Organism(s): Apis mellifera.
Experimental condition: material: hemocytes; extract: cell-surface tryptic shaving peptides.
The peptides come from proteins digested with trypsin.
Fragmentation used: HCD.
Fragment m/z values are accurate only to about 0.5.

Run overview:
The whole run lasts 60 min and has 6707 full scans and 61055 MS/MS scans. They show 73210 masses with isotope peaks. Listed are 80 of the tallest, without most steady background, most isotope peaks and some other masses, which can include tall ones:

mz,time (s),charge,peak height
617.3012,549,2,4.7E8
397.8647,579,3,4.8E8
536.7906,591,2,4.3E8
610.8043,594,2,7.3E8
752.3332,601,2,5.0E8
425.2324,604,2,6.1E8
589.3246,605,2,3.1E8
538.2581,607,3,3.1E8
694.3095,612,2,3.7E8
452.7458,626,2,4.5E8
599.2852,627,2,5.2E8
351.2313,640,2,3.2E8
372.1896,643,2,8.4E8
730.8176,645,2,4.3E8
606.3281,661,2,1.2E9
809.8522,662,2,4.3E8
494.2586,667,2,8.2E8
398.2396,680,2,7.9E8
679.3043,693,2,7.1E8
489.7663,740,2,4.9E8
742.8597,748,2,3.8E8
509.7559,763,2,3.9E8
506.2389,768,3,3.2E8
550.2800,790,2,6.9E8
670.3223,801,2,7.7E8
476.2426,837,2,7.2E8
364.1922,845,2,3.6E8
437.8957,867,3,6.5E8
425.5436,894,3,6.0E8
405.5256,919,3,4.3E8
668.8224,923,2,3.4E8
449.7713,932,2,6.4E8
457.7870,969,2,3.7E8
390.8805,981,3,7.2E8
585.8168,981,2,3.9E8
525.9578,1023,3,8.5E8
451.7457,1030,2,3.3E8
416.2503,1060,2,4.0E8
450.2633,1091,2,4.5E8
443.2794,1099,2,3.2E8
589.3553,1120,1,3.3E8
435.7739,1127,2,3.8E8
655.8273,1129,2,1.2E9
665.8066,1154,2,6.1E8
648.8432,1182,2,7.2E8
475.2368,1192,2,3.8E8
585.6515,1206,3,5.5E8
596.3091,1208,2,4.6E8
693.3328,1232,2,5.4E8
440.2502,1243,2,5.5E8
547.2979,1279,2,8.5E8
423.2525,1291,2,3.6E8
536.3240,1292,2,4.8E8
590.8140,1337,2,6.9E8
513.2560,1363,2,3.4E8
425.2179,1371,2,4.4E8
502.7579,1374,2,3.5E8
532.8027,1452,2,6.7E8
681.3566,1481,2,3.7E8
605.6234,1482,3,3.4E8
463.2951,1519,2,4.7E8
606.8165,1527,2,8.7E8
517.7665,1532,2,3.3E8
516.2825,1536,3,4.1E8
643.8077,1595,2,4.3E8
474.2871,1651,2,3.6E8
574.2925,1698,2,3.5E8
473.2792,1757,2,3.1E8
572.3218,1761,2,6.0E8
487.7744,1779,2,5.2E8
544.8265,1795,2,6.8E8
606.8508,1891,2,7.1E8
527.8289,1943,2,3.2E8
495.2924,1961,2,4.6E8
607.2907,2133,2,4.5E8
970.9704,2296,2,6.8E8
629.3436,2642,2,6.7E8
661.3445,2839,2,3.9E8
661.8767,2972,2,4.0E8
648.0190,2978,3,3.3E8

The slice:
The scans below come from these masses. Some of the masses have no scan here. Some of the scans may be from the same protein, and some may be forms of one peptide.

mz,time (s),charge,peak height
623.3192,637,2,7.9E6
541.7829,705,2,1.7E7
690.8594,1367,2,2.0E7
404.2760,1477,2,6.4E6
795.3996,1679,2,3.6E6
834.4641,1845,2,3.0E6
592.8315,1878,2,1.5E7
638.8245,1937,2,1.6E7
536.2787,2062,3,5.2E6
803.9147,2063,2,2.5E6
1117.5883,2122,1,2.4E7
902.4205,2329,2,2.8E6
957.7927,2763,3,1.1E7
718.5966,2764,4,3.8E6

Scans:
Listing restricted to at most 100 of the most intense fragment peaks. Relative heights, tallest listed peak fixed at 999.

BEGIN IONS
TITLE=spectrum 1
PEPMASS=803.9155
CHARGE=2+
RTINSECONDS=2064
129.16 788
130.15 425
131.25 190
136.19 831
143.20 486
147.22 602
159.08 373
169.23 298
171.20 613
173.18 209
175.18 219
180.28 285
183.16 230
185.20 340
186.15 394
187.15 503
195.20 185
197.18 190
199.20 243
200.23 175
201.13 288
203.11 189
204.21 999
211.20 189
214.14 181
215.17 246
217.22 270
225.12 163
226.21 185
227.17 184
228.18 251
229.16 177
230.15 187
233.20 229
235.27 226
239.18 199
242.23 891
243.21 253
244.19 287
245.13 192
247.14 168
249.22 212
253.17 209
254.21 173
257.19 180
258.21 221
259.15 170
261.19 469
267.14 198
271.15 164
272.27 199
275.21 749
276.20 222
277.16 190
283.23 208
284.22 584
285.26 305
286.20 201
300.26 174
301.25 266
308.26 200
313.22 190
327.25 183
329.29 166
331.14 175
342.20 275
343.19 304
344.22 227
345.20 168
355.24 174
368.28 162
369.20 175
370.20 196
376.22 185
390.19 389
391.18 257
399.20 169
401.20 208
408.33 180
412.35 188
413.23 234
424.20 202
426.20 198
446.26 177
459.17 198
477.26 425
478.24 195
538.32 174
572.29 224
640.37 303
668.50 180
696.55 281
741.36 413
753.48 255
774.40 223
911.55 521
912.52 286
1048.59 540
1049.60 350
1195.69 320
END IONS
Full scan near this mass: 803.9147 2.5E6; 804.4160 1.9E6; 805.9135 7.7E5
Assigned peaks:
| m/z | ion |
|---|---|
| 129.16 | y1-H2O |
| 136.19 | imm Y |
| 143.20 | a2 |
| 147.22 | y1 |
| 171.20 | b2 |
| 186.15 | y2-H2O |
| 204.21 | y2 |
| 257.19 | y3-H2O |
| 258.21 | y3-NH3 |
| 275.21 | y3 |
| 284.22 | b3 |
| 390.19 | y4 |
| 412.35 | b4 |
| 477.26 | y5 |
| 640.37 | y6 |
| 668.50 | a6 |
| 696.55 | b6 |
| 741.36 | y7 |
| 753.48 | b7 |
| 911.55 | y9 |
| 912.52 | y9 13C |
| 1048.59 | y10 |
| 1049.60 | y10 13C |
| 1195.69 | y11 |
ID: GLLQFHGITYSDAGK
Certainty: 0.99
Could also be: none in contention

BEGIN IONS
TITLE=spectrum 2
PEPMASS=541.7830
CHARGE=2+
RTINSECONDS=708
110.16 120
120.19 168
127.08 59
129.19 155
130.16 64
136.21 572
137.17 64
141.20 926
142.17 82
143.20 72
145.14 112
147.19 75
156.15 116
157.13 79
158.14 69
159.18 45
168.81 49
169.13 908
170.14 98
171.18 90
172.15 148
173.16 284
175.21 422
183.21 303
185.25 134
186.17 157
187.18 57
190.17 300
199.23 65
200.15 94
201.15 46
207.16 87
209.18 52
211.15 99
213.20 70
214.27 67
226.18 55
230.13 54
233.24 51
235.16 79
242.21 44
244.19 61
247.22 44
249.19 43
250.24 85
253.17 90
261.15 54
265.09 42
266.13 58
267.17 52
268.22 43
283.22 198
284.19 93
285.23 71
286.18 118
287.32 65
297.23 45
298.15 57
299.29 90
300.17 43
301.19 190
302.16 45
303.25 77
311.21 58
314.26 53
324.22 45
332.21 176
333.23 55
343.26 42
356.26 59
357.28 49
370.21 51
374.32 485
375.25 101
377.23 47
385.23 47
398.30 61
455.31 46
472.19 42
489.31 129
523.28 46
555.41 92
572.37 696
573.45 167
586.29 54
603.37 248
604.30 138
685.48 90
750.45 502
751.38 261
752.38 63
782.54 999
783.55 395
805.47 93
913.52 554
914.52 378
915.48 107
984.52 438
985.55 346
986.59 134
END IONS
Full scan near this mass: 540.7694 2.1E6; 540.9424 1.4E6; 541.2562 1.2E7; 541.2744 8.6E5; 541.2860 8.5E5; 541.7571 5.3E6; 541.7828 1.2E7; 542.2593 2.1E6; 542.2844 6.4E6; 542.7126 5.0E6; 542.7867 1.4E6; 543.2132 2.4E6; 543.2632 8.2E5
Assigned peaks:
| m/z | ion |
|---|---|
| 145.14 | a2 |
| 173.16 | b2 |
| 175.21 | y1 |
| 283.22 | b3-H2O |
| 301.19 | b3 |
| 343.26 | y6++ |
| 398.30 | b4 |
| 555.41 | y5-NH3 |
| 572.37 | y5 |
| 573.45 | y5 13C |
| 685.48 | y6 |
| 782.54 | y7 |
| 783.55 | y7 13C |
ID: DGQPLPSNVR
Certainty: 0.95
Could also be: none in contention

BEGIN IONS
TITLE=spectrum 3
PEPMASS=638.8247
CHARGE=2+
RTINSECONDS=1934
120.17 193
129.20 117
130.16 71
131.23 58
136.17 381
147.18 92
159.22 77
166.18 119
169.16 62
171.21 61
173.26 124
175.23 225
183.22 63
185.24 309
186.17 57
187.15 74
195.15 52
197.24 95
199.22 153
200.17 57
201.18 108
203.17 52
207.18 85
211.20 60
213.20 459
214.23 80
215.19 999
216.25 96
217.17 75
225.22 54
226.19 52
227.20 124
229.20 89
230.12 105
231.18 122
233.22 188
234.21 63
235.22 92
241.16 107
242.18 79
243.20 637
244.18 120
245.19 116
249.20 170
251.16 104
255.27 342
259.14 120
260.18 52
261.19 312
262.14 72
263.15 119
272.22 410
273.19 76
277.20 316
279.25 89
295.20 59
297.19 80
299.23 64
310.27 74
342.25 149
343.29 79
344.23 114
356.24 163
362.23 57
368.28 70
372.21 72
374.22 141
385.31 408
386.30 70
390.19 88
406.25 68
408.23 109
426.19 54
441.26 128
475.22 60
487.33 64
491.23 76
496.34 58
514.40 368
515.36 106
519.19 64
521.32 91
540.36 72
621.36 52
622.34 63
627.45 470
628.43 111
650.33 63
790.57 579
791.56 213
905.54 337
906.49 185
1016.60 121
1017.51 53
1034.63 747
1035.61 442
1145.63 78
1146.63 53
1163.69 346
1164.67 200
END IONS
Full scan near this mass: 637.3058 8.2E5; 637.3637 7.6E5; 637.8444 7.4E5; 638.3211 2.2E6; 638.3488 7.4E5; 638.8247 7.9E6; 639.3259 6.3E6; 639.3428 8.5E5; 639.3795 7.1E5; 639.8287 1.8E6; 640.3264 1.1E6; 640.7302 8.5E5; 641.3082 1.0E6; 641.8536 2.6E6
Assigned peaks:
| m/z | ion |
|---|---|
| 136.17 | imm Y |
| 175.23 | y1 |
| 215.19 | a2 |
| 225.22 | b2-H2O |
| 243.20 | b2 |
| 272.22 | y2 |
| 344.23 | a3 |
| 368.28 | y3-NH3 |
| 372.21 | b3 |
| 385.31 | y3 |
| 386.30 | y3 13C |
| 487.33 | b4 |
| 496.34 | y4-H2O |
| 514.40 | y4 |
| 515.36 | y4 13C |
| 622.34 | a5 |
| 627.45 | y5 |
| 628.43 | y5 13C |
| 650.33 | b5 |
| 790.57 | y6 |
| 791.56 | y6 13C |
| 905.54 | y7 |
| 906.49 | y7 13C |
| 1016.60 | y8-H2O |
| 1034.63 | y8 |
| 1035.61 | y8 13C |
| 1145.63 | y9-H2O |
| 1163.69 | y9 |
| 1164.67 | y9 13C |
ID: IEEDYLELPR
Certainty: 0.99
Could also be: none in contention

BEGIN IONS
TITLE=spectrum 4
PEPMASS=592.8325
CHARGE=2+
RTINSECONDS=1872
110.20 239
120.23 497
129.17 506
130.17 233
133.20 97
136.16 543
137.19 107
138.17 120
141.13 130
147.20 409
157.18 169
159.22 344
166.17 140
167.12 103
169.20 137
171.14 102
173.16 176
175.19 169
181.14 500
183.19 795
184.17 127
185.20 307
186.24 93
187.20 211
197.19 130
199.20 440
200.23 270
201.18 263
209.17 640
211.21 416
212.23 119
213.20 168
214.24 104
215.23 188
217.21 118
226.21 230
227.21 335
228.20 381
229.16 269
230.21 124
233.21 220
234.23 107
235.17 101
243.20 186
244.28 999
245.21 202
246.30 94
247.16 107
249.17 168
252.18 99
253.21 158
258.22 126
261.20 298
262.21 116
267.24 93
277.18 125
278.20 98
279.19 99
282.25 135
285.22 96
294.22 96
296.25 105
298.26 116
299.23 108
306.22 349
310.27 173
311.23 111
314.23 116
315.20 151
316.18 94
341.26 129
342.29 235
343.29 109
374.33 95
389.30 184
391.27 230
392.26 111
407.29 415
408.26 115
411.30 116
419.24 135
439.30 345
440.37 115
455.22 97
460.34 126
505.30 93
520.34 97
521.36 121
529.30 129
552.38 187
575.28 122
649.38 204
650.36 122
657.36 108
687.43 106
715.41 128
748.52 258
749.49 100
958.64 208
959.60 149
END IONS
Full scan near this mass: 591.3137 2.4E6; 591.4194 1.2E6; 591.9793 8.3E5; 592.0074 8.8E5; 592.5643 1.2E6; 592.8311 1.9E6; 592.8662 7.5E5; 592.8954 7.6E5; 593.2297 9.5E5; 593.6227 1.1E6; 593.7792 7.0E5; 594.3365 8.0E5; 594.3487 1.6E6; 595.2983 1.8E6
Assigned peaks:
| m/z | ion |
|---|---|
| 129.17 | y1-H2O |
| 136.16 | imm Y |
| 147.20 | y1 |
| 199.20 | a2 |
| 209.17 | b2-H2O |
| 226.21 | y2-H2O |
| 227.21 | b2 |
| 244.28 | y2 |
| 296.25 | a3 |
| 306.22 | b3-H2O |
| 389.30 | y3-H2O |
| 407.29 | y3 |
| 408.26 | y3 13C |
| 419.24 | b4-H2O |
| 520.34 | y4 |
| 649.38 | y5 |
| 748.52 | y6 |
| 749.49 | y6 13C |
| 958.64 | y8 |
| 959.60 | y8 13C |
ID: EPPLVEIYPK
Certainty: 0.90
Could also be: none in contention

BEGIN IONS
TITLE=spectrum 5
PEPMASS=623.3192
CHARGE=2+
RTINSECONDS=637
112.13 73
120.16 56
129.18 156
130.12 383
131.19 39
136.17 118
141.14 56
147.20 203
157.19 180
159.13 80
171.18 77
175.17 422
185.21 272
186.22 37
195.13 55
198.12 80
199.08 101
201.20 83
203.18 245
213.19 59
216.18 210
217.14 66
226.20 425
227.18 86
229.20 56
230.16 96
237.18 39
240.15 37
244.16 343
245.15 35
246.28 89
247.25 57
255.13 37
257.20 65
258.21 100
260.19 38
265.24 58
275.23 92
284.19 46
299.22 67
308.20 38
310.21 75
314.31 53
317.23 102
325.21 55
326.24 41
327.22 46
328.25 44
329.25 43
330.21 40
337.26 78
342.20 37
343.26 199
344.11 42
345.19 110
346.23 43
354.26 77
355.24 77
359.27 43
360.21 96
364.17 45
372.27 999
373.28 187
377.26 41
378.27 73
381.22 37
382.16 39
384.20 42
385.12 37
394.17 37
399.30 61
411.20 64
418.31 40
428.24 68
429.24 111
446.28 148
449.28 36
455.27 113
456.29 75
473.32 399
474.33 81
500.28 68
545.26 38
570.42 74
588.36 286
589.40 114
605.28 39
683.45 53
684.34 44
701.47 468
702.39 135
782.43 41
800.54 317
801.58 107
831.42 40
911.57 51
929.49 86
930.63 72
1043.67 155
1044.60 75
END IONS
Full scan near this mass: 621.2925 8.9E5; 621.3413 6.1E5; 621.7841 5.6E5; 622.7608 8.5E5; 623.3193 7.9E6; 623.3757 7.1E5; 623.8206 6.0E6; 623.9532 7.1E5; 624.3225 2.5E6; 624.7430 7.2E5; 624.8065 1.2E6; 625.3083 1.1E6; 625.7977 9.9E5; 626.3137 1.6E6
Assigned peaks:
| m/z | ion |
|---|---|
| 129.18 | y1-H2O |
| 130.12 | y1-NH3 |
| 147.20 | y1 |
| 175.17 | a2 |
| 185.21 | b2-H2O |
| 203.18 | b2 |
| 257.20 | y2-H2O |
| 258.21 | y2-NH3 |
| 275.23 | y2 |
| 299.22 | b3-H2O |
| 317.23 | b3 |
| 354.26 | y3-H2O |
| 372.27 | y3 |
| 373.28 | y3 13C |
| 418.31 | a4 |
| 428.24 | b4-H2O |
| 429.24 | b4-NH3 |
| 446.28 | b4 |
| 455.27 | y4-H2O |
| 473.32 | y4 |
| 474.33 | y4 13C |
| 545.26 | b5 |
| 570.42 | y5-H2O |
| 588.36 | y5 |
| 589.40 | y5 13C |
| 683.45 | y6-H2O |
| 701.47 | y6 |
| 702.39 | y6 13C |
| 782.43 | y7-H2O |
| 800.54 | y7 |
| 801.58 | y7 13C |
| 911.57 | y8-H2O |
| 929.49 | y8 |
| 1043.67 | y9 |
| 1044.60 | y9 13C |
ID: TTNEVIDTPQK
Certainty: 0.99
Could also be: none in contention

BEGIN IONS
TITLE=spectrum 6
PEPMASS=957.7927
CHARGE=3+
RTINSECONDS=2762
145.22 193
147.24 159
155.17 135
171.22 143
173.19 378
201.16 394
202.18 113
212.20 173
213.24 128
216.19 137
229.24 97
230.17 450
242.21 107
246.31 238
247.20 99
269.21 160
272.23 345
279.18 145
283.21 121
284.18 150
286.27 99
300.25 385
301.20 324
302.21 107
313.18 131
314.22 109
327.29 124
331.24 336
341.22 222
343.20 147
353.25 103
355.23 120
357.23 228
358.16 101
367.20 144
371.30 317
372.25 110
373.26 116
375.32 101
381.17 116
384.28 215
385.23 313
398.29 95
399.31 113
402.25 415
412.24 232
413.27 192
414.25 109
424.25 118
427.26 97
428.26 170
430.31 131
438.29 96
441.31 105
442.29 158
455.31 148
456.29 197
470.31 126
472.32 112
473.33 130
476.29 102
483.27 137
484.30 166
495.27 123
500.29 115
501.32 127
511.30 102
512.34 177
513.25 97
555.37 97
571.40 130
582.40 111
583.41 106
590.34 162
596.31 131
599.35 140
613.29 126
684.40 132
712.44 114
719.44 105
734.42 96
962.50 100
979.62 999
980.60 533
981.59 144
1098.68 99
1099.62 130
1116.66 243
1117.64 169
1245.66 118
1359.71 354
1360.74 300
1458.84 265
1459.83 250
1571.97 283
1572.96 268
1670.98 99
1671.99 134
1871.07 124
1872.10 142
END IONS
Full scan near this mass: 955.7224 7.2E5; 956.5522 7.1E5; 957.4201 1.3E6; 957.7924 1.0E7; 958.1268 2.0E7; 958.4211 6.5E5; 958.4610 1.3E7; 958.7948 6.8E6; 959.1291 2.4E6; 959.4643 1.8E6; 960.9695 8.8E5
Assigned peaks:
| m/z | ion |
|---|---|
| 145.22 | a2 |
| 147.24 | y1 |
| 155.17 | b2-H2O |
| 173.19 | b2 |
| 229.24 | y2-NH3 |
| 246.31 | y2 |
| 269.21 | b3-H2O |
| 375.32 | y3 |
| 384.28 | b4-H2O |
| 385.23 | b4-NH3 |
| 402.25 | b4 |
| 455.31 | b5-H2O |
| 456.29 | b5-NH3 |
| 473.33 | b5 |
| 476.29 | y4 |
| 512.34 | b6-H2O |
| 590.34 | y5 |
| 613.29 | b7-H2O |
| 684.40 | b8-H2O |
| 719.44 | y6 |
| 979.62 | y8 |
| 980.60 | y8 13C |
| 1098.68 | y9-H2O |
| 1099.62 | y9-NH3 |
| 1116.66 | y9 |
| 1117.64 | y9 13C |
| 1245.66 | y10 |
| 1359.71 | y11 |
| 1360.74 | y11 13C |
| 1458.84 | y12 |
| 1459.83 | y12 13C |
| 1571.97 | y13 |
| 1572.96 | y13 13C |
| 1670.98 | y14 |
| 1871.07 | y16 |
| 1872.10 | y16 13C |
ID: ATNDAGTAEAVAEVLVNEHPYENTEVK
Certainty: 0.99
Could also be: none in contention

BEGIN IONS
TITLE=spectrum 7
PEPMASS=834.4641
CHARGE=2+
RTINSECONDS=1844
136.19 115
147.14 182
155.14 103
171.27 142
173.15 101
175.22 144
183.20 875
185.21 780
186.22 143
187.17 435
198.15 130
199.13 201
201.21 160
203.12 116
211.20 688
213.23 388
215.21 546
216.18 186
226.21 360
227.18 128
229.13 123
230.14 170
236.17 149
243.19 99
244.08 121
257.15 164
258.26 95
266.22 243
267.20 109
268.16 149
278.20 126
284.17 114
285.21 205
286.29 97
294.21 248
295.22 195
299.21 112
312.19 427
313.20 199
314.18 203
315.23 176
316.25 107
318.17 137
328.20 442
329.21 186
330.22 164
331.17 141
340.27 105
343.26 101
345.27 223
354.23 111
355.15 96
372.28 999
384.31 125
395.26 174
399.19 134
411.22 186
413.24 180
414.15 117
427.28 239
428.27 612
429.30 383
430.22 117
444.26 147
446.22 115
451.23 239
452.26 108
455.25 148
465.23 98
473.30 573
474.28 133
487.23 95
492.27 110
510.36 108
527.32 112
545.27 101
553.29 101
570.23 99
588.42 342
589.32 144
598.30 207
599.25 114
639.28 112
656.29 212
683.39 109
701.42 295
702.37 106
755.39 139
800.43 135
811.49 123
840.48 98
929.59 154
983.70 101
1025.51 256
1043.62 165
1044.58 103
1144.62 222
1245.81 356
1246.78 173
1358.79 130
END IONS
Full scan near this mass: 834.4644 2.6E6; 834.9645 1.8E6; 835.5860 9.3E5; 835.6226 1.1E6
Compared with scan 5, this peptide measures about 422.29 Da heavier. The peaks in common include that scan's y1, y3, y4, y5, y6, y7, y8 and y9.
Assigned peaks:
| m/z | ion |
|---|---|
| 147.14 | y1 |
| 185.21 | a2 |
| 213.23 | b2 |
| 354.23 | y3-H2O |
| 372.28 | y3 |
| 395.26 | a4 |
| 473.30 | y4 |
| 474.28 | y4 13C |
| 588.42 | y5 |
| 589.32 | y5 13C |
| 683.39 | y6-H2O |
| 701.42 | y6 |
| 702.37 | y6 13C |
| 800.43 | y7 |
| 929.59 | y8 |
| 1043.62 | y9 |
| 1044.58 | y9 13C |
| 1144.62 | y10 |
| 1245.81 | y11 |
| 1246.78 | y11 13C |
| 1358.79 | y12 |
ID: IVPLTTNEVIDTPQK
Certainty: 0.99
Could also be: none in contention

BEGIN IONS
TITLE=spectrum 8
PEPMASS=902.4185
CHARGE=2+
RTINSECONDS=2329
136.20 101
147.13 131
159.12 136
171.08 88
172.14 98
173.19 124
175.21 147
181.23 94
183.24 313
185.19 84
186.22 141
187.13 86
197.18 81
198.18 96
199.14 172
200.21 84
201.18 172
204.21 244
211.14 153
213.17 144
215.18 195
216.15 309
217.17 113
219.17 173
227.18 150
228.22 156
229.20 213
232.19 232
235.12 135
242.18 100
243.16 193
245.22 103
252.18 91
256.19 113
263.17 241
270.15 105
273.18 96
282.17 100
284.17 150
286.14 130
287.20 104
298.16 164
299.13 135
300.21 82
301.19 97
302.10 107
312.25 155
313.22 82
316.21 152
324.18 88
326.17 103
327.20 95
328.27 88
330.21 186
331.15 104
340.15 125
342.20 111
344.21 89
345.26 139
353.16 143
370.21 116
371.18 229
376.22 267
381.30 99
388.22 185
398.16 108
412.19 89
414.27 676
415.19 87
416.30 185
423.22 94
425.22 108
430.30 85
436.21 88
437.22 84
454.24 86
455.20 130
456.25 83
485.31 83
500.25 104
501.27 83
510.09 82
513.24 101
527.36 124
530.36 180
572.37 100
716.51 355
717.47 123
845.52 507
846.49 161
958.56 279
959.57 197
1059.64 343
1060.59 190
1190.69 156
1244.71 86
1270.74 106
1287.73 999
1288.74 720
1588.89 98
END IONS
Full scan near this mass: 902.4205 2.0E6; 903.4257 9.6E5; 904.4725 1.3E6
Assigned peaks:
| m/z | ion |
|---|---|
| 159.12 | imm W |
| 175.21 | y1 |
| 198.18 | b2-H2O |
| 199.14 | b2-NH3 |
| 215.18 | y2-NH3 |
| 216.15 | b2 |
| 232.19 | y2 |
| 245.22 | a3 |
| 256.19 | b3-NH3 |
| 273.18 | b3 |
| 345.26 | y3 |
| 370.21 | b4-H2O |
| 371.18 | b4-NH3 |
| 388.22 | b4 |
| 416.30 | y4 |
| 500.25 | b5-NH3 |
| 530.36 | y5 |
| 716.51 | y6 |
| 717.47 | y6 13C |
| 845.52 | y7 |
| 958.56 | y8 |
| 1059.64 | y9 |
| 1060.59 | y9 13C |
| 1190.69 | y10 |
| 1270.74 | y11-NH3 |
| 1287.73 | y11 |
| 1288.74 | y11 13C |
| 1588.89 | y14 |
ID: TNGDEPMTIEWNAIGR
Certainty: 0.99
Could also be: none in contention

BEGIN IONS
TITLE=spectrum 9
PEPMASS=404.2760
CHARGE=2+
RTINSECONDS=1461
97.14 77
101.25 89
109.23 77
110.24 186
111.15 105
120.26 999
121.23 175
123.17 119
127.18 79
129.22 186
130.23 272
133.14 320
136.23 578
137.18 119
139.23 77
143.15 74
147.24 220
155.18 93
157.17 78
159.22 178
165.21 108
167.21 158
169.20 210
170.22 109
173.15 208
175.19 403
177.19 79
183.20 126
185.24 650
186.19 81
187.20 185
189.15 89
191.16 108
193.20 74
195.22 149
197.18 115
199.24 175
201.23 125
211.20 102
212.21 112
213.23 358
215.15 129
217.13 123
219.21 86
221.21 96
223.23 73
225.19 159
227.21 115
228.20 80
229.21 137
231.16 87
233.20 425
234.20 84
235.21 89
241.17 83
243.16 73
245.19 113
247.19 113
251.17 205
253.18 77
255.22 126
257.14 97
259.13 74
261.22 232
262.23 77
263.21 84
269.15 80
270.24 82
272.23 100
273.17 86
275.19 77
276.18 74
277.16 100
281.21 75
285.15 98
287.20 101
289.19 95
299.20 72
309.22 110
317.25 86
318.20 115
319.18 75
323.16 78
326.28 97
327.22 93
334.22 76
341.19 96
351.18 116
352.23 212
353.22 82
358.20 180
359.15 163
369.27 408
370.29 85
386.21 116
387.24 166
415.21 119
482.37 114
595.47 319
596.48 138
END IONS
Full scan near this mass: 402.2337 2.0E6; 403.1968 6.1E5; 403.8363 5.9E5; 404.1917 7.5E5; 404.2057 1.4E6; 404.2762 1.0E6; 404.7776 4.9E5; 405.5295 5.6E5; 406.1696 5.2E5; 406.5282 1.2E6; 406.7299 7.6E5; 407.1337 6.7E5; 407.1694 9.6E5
Assigned peaks:
| m/z | ion |
|---|---|
| 157.17 | y1-H2O |
| 175.19 | y1 |
| 185.24 | a2 |
| 195.22 | b2-H2O |
| 213.23 | b2 |
| 272.23 | y2 |
| 326.28 | b3 |
| 369.27 | y3 |
| 370.29 | y3 13C |
| 482.37 | y4 |
| 595.47 | y5 |
| 596.48 | y5 13C |
ID: IVLIPPR
Certainty: 0.65
Could also be: none in contention

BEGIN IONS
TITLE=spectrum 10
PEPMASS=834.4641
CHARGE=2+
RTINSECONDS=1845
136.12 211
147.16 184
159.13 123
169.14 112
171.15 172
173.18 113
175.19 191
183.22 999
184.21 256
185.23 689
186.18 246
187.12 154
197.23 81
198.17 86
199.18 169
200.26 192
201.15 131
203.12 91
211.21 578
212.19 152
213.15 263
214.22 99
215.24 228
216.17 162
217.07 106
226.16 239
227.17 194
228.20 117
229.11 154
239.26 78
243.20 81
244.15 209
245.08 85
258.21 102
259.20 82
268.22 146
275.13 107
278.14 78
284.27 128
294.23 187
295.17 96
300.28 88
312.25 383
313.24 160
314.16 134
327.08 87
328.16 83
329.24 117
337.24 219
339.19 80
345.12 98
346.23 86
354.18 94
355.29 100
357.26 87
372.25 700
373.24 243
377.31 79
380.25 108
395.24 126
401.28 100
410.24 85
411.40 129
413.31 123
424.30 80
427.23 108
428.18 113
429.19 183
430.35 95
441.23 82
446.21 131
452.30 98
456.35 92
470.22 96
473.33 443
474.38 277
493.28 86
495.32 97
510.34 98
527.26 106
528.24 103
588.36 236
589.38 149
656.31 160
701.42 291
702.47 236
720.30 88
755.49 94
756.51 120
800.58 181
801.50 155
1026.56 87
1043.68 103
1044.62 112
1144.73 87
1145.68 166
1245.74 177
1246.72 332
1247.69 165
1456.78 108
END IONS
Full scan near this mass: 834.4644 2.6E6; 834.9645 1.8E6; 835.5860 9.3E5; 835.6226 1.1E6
The same precursor as scan 7 and at about the same time. Recurring here: scan 7's y3, y4, y5, y6, y7, y9, y10 and y11.
Assigned peaks:
| m/z | ion |
|---|---|
| 147.16 | y1 |
| 185.23 | a2 |
| 213.15 | b2 |
| 258.21 | y2-NH3 |
| 275.13 | y2 |
| 355.29 | y3-NH3 |
| 372.25 | y3 |
| 373.24 | y3 13C |
| 473.33 | y4 |
| 588.36 | y5 |
| 701.42 | y6 |
| 800.58 | y7 |
| 1026.56 | y9-NH3 |
| 1043.68 | y9 |
| 1144.73 | y10 |
| 1245.74 | y11 |
ID: IVPLTTNEVIDTPQK
Certainty: 0.99
Could also be: none in contention

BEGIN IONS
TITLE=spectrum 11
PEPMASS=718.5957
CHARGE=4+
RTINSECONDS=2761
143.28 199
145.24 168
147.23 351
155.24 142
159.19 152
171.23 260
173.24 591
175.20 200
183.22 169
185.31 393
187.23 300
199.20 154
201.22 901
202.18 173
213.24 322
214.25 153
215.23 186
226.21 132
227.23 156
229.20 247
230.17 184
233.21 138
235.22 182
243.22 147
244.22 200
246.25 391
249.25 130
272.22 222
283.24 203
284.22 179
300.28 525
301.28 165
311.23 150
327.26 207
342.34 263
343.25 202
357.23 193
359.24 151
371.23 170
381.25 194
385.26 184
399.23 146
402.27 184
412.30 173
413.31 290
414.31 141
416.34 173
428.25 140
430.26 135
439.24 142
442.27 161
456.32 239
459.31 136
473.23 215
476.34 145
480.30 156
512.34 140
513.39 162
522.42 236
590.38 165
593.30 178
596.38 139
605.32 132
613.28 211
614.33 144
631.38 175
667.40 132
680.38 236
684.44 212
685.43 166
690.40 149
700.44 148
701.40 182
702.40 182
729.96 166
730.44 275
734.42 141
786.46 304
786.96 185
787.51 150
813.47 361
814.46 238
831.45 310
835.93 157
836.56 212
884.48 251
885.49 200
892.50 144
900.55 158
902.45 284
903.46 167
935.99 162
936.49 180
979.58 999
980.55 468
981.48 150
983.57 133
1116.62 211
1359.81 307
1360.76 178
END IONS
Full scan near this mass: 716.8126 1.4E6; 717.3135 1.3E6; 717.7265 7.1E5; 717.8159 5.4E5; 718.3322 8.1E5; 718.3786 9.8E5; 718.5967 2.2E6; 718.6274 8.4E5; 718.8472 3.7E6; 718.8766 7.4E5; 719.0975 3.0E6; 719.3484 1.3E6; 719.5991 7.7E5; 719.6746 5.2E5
The same neutral mass as scan 6, at another charge and at about the same time. The peaks in common include scan 6's b5, y1, y2, y4, y5, y8, y9 and y11.
Assigned peaks:
| m/z | ion |
|---|---|
| 147.23 | y1 |
| 173.24 | b2 |
| 229.20 | y2-NH3 |
| 246.25 | y2 |
| 385.26 | b4-NH3 |
| 402.27 | b4 |
| 459.31 | y4-NH3 |
| 473.23 | b5 |
| 476.34 | y4 |
| 512.34 | b6-H2O |
| 590.38 | y5 |
| 631.38 | b7 |
| 701.40 | y6-H2O |
| 702.40 | b8 |
| 729.96 | y12++ |
| 786.46 | y13++ |
| 813.47 | b9-H2O |
| 831.45 | b9 |
| 835.93 | y14++ |
| 884.48 | b10-H2O |
| 900.55 | y15++ or y25+++ |
| 902.45 | b10 |
| 903.46 | b10 13C |
| 935.99 | y16++ |
| 979.58 | y8 |
| 980.55 | y8 13C |
| 983.57 | b11-H2O |
| 1116.62 | y9 |
| 1359.81 | y11 |
| 1360.76 | y11 13C |
ID: ATNDAGTAEAVAEVLVNEHPYENTEVK
Certainty: 0.99
Could also be: none in contention

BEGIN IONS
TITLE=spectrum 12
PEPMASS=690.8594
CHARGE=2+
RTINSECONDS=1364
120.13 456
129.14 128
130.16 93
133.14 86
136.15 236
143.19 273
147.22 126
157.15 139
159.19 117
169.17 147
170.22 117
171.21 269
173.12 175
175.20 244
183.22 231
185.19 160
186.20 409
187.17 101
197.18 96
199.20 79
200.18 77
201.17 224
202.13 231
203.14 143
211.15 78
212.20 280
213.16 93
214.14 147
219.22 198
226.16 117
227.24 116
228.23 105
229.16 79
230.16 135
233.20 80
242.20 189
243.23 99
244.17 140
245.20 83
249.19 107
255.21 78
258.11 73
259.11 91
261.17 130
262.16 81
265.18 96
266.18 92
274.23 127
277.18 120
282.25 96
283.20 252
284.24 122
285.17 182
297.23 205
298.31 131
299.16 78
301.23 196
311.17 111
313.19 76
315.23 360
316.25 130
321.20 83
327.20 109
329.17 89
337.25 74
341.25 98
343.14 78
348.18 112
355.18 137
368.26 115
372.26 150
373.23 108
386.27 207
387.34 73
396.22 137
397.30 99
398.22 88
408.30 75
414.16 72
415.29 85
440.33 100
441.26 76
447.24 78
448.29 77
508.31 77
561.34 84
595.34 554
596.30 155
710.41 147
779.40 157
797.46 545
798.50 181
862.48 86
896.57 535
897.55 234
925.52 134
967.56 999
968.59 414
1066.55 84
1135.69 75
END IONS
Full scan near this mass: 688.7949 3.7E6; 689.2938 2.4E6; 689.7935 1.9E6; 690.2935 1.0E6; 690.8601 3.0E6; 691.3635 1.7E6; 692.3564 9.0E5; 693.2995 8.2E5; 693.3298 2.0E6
Assigned peaks:
| m/z | ion |
|---|---|
| 136.15 | imm Y |
| 157.15 | y1-H2O |
| 173.12 | a2 |
| 175.20 | y1 |
| 183.22 | b2-H2O |
| 201.17 | b2 |
| 297.23 | b3-H2O |
| 315.23 | b3 |
| 321.20 | y2-NH3 |
| 386.27 | a4 |
| 396.22 | b4-H2O |
| 414.16 | b4 |
| 508.31 | y4 |
| 595.34 | y5 |
| 596.30 | y5 13C |
| 710.41 | y6 |
| 779.40 | y7-H2O |
| 797.46 | y7 |
| 798.50 | y7 13C |
| 896.57 | y8 |
| 897.55 | y8 13C |
| 967.56 | y9 |
| 968.59 | y9 13C |
| 1066.55 | y10 |
ID: LSNVAVSDSGLYR
Certainty: 0.99
Could also be: none in contention

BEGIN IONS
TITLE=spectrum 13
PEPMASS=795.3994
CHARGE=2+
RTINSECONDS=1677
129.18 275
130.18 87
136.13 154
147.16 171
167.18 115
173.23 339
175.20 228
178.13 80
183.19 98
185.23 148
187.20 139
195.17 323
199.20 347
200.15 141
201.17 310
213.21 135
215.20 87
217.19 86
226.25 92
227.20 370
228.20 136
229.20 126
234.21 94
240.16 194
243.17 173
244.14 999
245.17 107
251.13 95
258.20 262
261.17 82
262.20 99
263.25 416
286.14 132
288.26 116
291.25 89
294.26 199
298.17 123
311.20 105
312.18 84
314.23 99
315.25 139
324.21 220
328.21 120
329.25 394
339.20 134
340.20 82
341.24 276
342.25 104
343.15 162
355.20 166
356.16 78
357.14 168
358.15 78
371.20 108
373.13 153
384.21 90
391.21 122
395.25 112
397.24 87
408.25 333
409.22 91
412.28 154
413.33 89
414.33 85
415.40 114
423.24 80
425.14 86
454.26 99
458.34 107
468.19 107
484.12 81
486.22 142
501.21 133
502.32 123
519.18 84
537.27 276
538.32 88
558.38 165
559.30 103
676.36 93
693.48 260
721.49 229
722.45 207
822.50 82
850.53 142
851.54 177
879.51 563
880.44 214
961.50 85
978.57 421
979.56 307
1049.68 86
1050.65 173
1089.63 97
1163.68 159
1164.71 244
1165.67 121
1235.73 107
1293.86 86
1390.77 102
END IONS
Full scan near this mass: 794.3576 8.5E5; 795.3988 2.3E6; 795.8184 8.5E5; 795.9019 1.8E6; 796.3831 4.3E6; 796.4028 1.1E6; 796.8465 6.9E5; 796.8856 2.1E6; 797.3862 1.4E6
Assigned peaks:
| m/z | ion |
|---|---|
| 136.13 | imm Y |
| 173.23 | a2 |
| 175.20 | y1 |
| 183.19 | b2-H2O |
| 201.17 | b2 |
| 288.26 | y2 |
| 298.17 | b3 |
| 501.21 | y4 |
| 558.38 | y5 |
| 721.49 | y6 |
| 850.53 | y7 |
| 851.54 | b8-H2O |
| 978.57 | y8 |
| 979.56 | y8 13C |
| 1049.68 | y9 |
| 1089.63 | b10 |
| 1163.68 | y10 |
ID: SLPENAQEYGNVLR
Certainty: 0.99
Could also be: none in contention

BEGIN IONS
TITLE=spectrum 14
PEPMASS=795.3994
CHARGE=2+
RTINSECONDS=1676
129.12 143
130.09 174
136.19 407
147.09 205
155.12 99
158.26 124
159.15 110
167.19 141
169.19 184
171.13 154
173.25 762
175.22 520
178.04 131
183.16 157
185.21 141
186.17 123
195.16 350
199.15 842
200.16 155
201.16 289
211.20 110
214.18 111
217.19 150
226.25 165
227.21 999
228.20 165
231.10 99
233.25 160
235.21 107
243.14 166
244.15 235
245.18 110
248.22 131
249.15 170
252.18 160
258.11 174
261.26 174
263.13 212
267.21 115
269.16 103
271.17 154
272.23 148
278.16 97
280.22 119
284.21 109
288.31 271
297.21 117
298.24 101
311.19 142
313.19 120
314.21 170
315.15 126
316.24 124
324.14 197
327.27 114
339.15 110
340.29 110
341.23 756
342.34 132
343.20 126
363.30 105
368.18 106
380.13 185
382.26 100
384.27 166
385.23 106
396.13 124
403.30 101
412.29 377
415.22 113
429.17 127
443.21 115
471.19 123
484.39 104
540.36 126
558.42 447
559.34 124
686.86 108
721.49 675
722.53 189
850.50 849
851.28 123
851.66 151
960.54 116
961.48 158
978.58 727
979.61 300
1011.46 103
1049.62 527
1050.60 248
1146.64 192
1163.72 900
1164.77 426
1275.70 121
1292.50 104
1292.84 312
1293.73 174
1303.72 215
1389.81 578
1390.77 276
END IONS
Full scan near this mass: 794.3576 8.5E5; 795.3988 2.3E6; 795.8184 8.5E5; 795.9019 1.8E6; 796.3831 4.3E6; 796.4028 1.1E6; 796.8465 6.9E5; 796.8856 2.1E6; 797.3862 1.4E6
The same precursor as scan 13 and at about the same time. Shared peaks include that scan's y1, y2, y5, y6, y7, y8, y9 and y10.
Assigned peaks:
| m/z | ion |
|---|---|
| 136.19 | imm Y |
| 173.25 | a2 |
| 175.22 | y1 |
| 183.16 | b2-H2O |
| 201.16 | b2 |
| 280.22 | b3-H2O |
| 288.31 | y2 |
| 298.24 | b3 |
| 484.39 | y4-NH3 |
| 558.42 | y5 |
| 559.34 | y5 13C |
| 721.49 | y6 |
| 722.53 | y6 13C |
| 850.50 | y7 |
| 960.54 | y8-H2O |
| 978.58 | y8 |
| 979.61 | y8 13C |
| 1049.62 | y9 |
| 1050.60 | y9 13C |
| 1146.64 | y10-NH3 |
| 1163.72 | y10 |
| 1164.77 | y10 13C |
| 1275.70 | y11-NH3 |
| 1292.84 | y11 |
| 1293.73 | y11 13C |
| 1389.81 | y12 |
| 1390.77 | y12 13C |
ID: SLPENAQEYGNVLR
Certainty: 0.99
Could also be: none in contention

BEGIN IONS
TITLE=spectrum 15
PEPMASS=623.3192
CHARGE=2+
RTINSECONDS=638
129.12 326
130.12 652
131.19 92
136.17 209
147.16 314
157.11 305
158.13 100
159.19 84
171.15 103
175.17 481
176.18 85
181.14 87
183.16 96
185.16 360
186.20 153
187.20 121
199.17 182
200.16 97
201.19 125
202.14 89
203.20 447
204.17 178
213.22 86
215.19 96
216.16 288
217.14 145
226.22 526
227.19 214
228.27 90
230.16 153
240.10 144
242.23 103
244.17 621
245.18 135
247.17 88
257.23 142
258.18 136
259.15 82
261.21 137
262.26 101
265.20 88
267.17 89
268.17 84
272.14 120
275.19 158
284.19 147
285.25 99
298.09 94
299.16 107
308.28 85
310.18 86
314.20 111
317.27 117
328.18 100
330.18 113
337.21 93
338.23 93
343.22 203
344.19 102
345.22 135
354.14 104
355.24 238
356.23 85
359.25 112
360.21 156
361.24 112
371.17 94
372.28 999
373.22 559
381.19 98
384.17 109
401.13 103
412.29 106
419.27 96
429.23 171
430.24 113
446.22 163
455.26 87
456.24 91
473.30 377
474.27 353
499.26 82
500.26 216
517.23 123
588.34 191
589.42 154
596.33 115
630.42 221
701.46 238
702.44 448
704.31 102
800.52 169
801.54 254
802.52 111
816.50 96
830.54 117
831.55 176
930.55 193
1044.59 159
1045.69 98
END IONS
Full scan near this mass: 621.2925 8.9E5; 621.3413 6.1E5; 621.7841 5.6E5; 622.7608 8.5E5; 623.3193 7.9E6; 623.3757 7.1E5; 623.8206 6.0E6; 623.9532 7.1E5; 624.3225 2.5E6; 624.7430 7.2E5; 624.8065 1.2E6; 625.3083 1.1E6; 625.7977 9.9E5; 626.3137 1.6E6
The same precursor as scan 5 and at about the same time. Shared peaks include that scan's b4, y1, y2, y3, y4, y5, y6 and y7.
Assigned peaks:
| m/z | ion |
|---|---|
| 129.12 | y1-H2O |
| 130.12 | y1-NH3 |
| 147.16 | y1 |
| 175.17 | a2 |
| 185.16 | b2-H2O |
| 203.20 | b2 |
| 257.23 | y2-H2O |
| 275.19 | y2 |
| 299.16 | b3-H2O |
| 317.27 | b3 |
| 355.24 | y3-NH3 |
| 372.28 | y3 |
| 429.23 | b4-NH3 |
| 446.22 | b4 |
| 455.26 | y4-H2O |
| 473.30 | y4 |
| 588.34 | y5 |
| 701.46 | y6 |
| 800.52 | y7 |
ID: TTNEVIDTPQK
Certainty: 0.99
Could also be: none in contention

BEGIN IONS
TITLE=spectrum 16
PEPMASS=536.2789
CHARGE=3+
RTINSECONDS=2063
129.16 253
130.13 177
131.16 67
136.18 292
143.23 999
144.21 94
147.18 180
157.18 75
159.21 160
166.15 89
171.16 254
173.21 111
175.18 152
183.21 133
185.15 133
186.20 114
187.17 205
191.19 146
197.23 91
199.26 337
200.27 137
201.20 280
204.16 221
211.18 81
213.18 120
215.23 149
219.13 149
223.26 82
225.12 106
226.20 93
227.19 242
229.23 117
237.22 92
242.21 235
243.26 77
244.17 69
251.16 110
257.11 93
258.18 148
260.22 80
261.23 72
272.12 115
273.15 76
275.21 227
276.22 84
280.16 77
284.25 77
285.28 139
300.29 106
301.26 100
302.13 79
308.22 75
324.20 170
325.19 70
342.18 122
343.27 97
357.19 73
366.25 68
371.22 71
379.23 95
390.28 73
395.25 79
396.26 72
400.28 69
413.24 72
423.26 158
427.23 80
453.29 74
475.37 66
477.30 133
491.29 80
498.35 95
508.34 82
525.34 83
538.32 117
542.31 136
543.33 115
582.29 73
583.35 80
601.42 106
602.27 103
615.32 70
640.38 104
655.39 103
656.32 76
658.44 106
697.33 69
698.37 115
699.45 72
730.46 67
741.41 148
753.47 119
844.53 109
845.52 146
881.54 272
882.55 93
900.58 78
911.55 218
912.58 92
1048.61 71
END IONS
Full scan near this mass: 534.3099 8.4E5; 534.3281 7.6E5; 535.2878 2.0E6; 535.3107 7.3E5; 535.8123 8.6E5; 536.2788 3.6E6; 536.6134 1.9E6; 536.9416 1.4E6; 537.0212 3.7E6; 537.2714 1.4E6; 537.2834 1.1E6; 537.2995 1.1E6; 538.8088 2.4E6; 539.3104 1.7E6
The same neutral mass as scan 1, in a different charge state and at about the same time. Shared peaks include scan 1's y2, y3, y4, y5, y6, y7, y9 and y10.
Assigned peaks:
| m/z | ion |
|---|---|
| 129.16 | y1-H2O |
| 136.18 | imm Y |
| 143.23 | a2 |
| 147.18 | y1 |
| 171.16 | b2 |
| 187.17 | y2-NH3 |
| 204.16 | y2 |
| 258.18 | y3-NH3 |
| 275.21 | y3 |
| 284.25 | b3 |
| 371.22 | y7++ |
| 390.28 | y4 |
| 395.25 | b4-NH3 |
| 475.37 | b9-H2O++ |
| 477.30 | y5 |
| 542.31 | b5-NH3 |
| 640.38 | y6 |
| 741.41 | y7 |
| 753.47 | b7 |
| 911.55 | y9 |
| 912.58 | y9 13C |
| 1048.61 | y10 |
ID: GLLQFHGITYSDAGK
Certainty: 0.99
Could also be: none in contention

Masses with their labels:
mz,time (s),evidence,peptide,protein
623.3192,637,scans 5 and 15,TTNEVIDTPQK,Basement membrane-specific heparan sulfate proteoglycan core protein isoform X32 (A0A7M7MMJ1)
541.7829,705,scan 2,DGQPLPSNVR,Basement membrane-specific heparan sulfate proteoglycan core protein isoform X32 (A0A7M7MMJ1)
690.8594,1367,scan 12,LSNVAVSDSGLYR,Basement membrane-specific heparan sulfate proteoglycan core protein isoform X32 (A0A7M7MMJ1)
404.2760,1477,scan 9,IVLIPPR (uncertain),"Basement membrane-specific heparan sulfate proteoglycan core protein isoform X32 (A0A7M7MMJ1), if the peptide is right"
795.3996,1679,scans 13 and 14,SLPENAQEYGNVLR,Basement membrane-specific heparan sulfate proteoglycan core protein isoform X32 (A0A7M7MMJ1)
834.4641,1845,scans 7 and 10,IVPLTTNEVIDTPQK,Basement membrane-specific heparan sulfate proteoglycan core protein isoform X32 (A0A7M7MMJ1)
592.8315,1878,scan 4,EPPLVEIYPK,Basement membrane-specific heparan sulfate proteoglycan core protein isoform X32 (A0A7M7MMJ1)
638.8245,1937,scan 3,IEEDYLELPR,Basement membrane-specific heparan sulfate proteoglycan core protein isoform X32 (A0A7M7MMJ1)
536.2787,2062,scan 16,GLLQFHGITYSDAGK,Basement membrane-specific heparan sulfate proteoglycan core protein isoform X32 (A0A7M7MMJ1)
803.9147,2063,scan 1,GLLQFHGITYSDAGK,Basement membrane-specific heparan sulfate proteoglycan core protein isoform X32 (A0A7M7MMJ1)
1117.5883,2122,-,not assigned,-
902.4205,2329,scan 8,TNGDEPMTIEWNAIGR,Basement membrane-specific heparan sulfate proteoglycan core protein isoform X32 (A0A7M7MMJ1)
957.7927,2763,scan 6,ATNDAGTAEAVAEVLVNEHPYENTEVK,Basement membrane-specific heparan sulfate proteoglycan core protein isoform X32 (A0A7M7MMJ1)
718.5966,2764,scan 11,ATNDAGTAEAVAEVLVNEHPYENTEVK,Basement membrane-specific heparan sulfate proteoglycan core protein isoform X32 (A0A7M7MMJ1)

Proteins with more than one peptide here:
- Scans 1, 2, 3, 4, 5, 6, 7, 8, 10, 11, 12, 13, 14, 15 and 16: 10 peptides of Basement membrane-specific heparan sulfate proteoglycan core protein isoform X32 (LOC409722, A0A7M7MMJ1). These scans cover residues 2665-2674, 2799-2813, 2983-2998, 3009-3023, 3028-3054, 3085-3104 and 3234-3260 of its 4164 residues. Scan 9 may belong here too.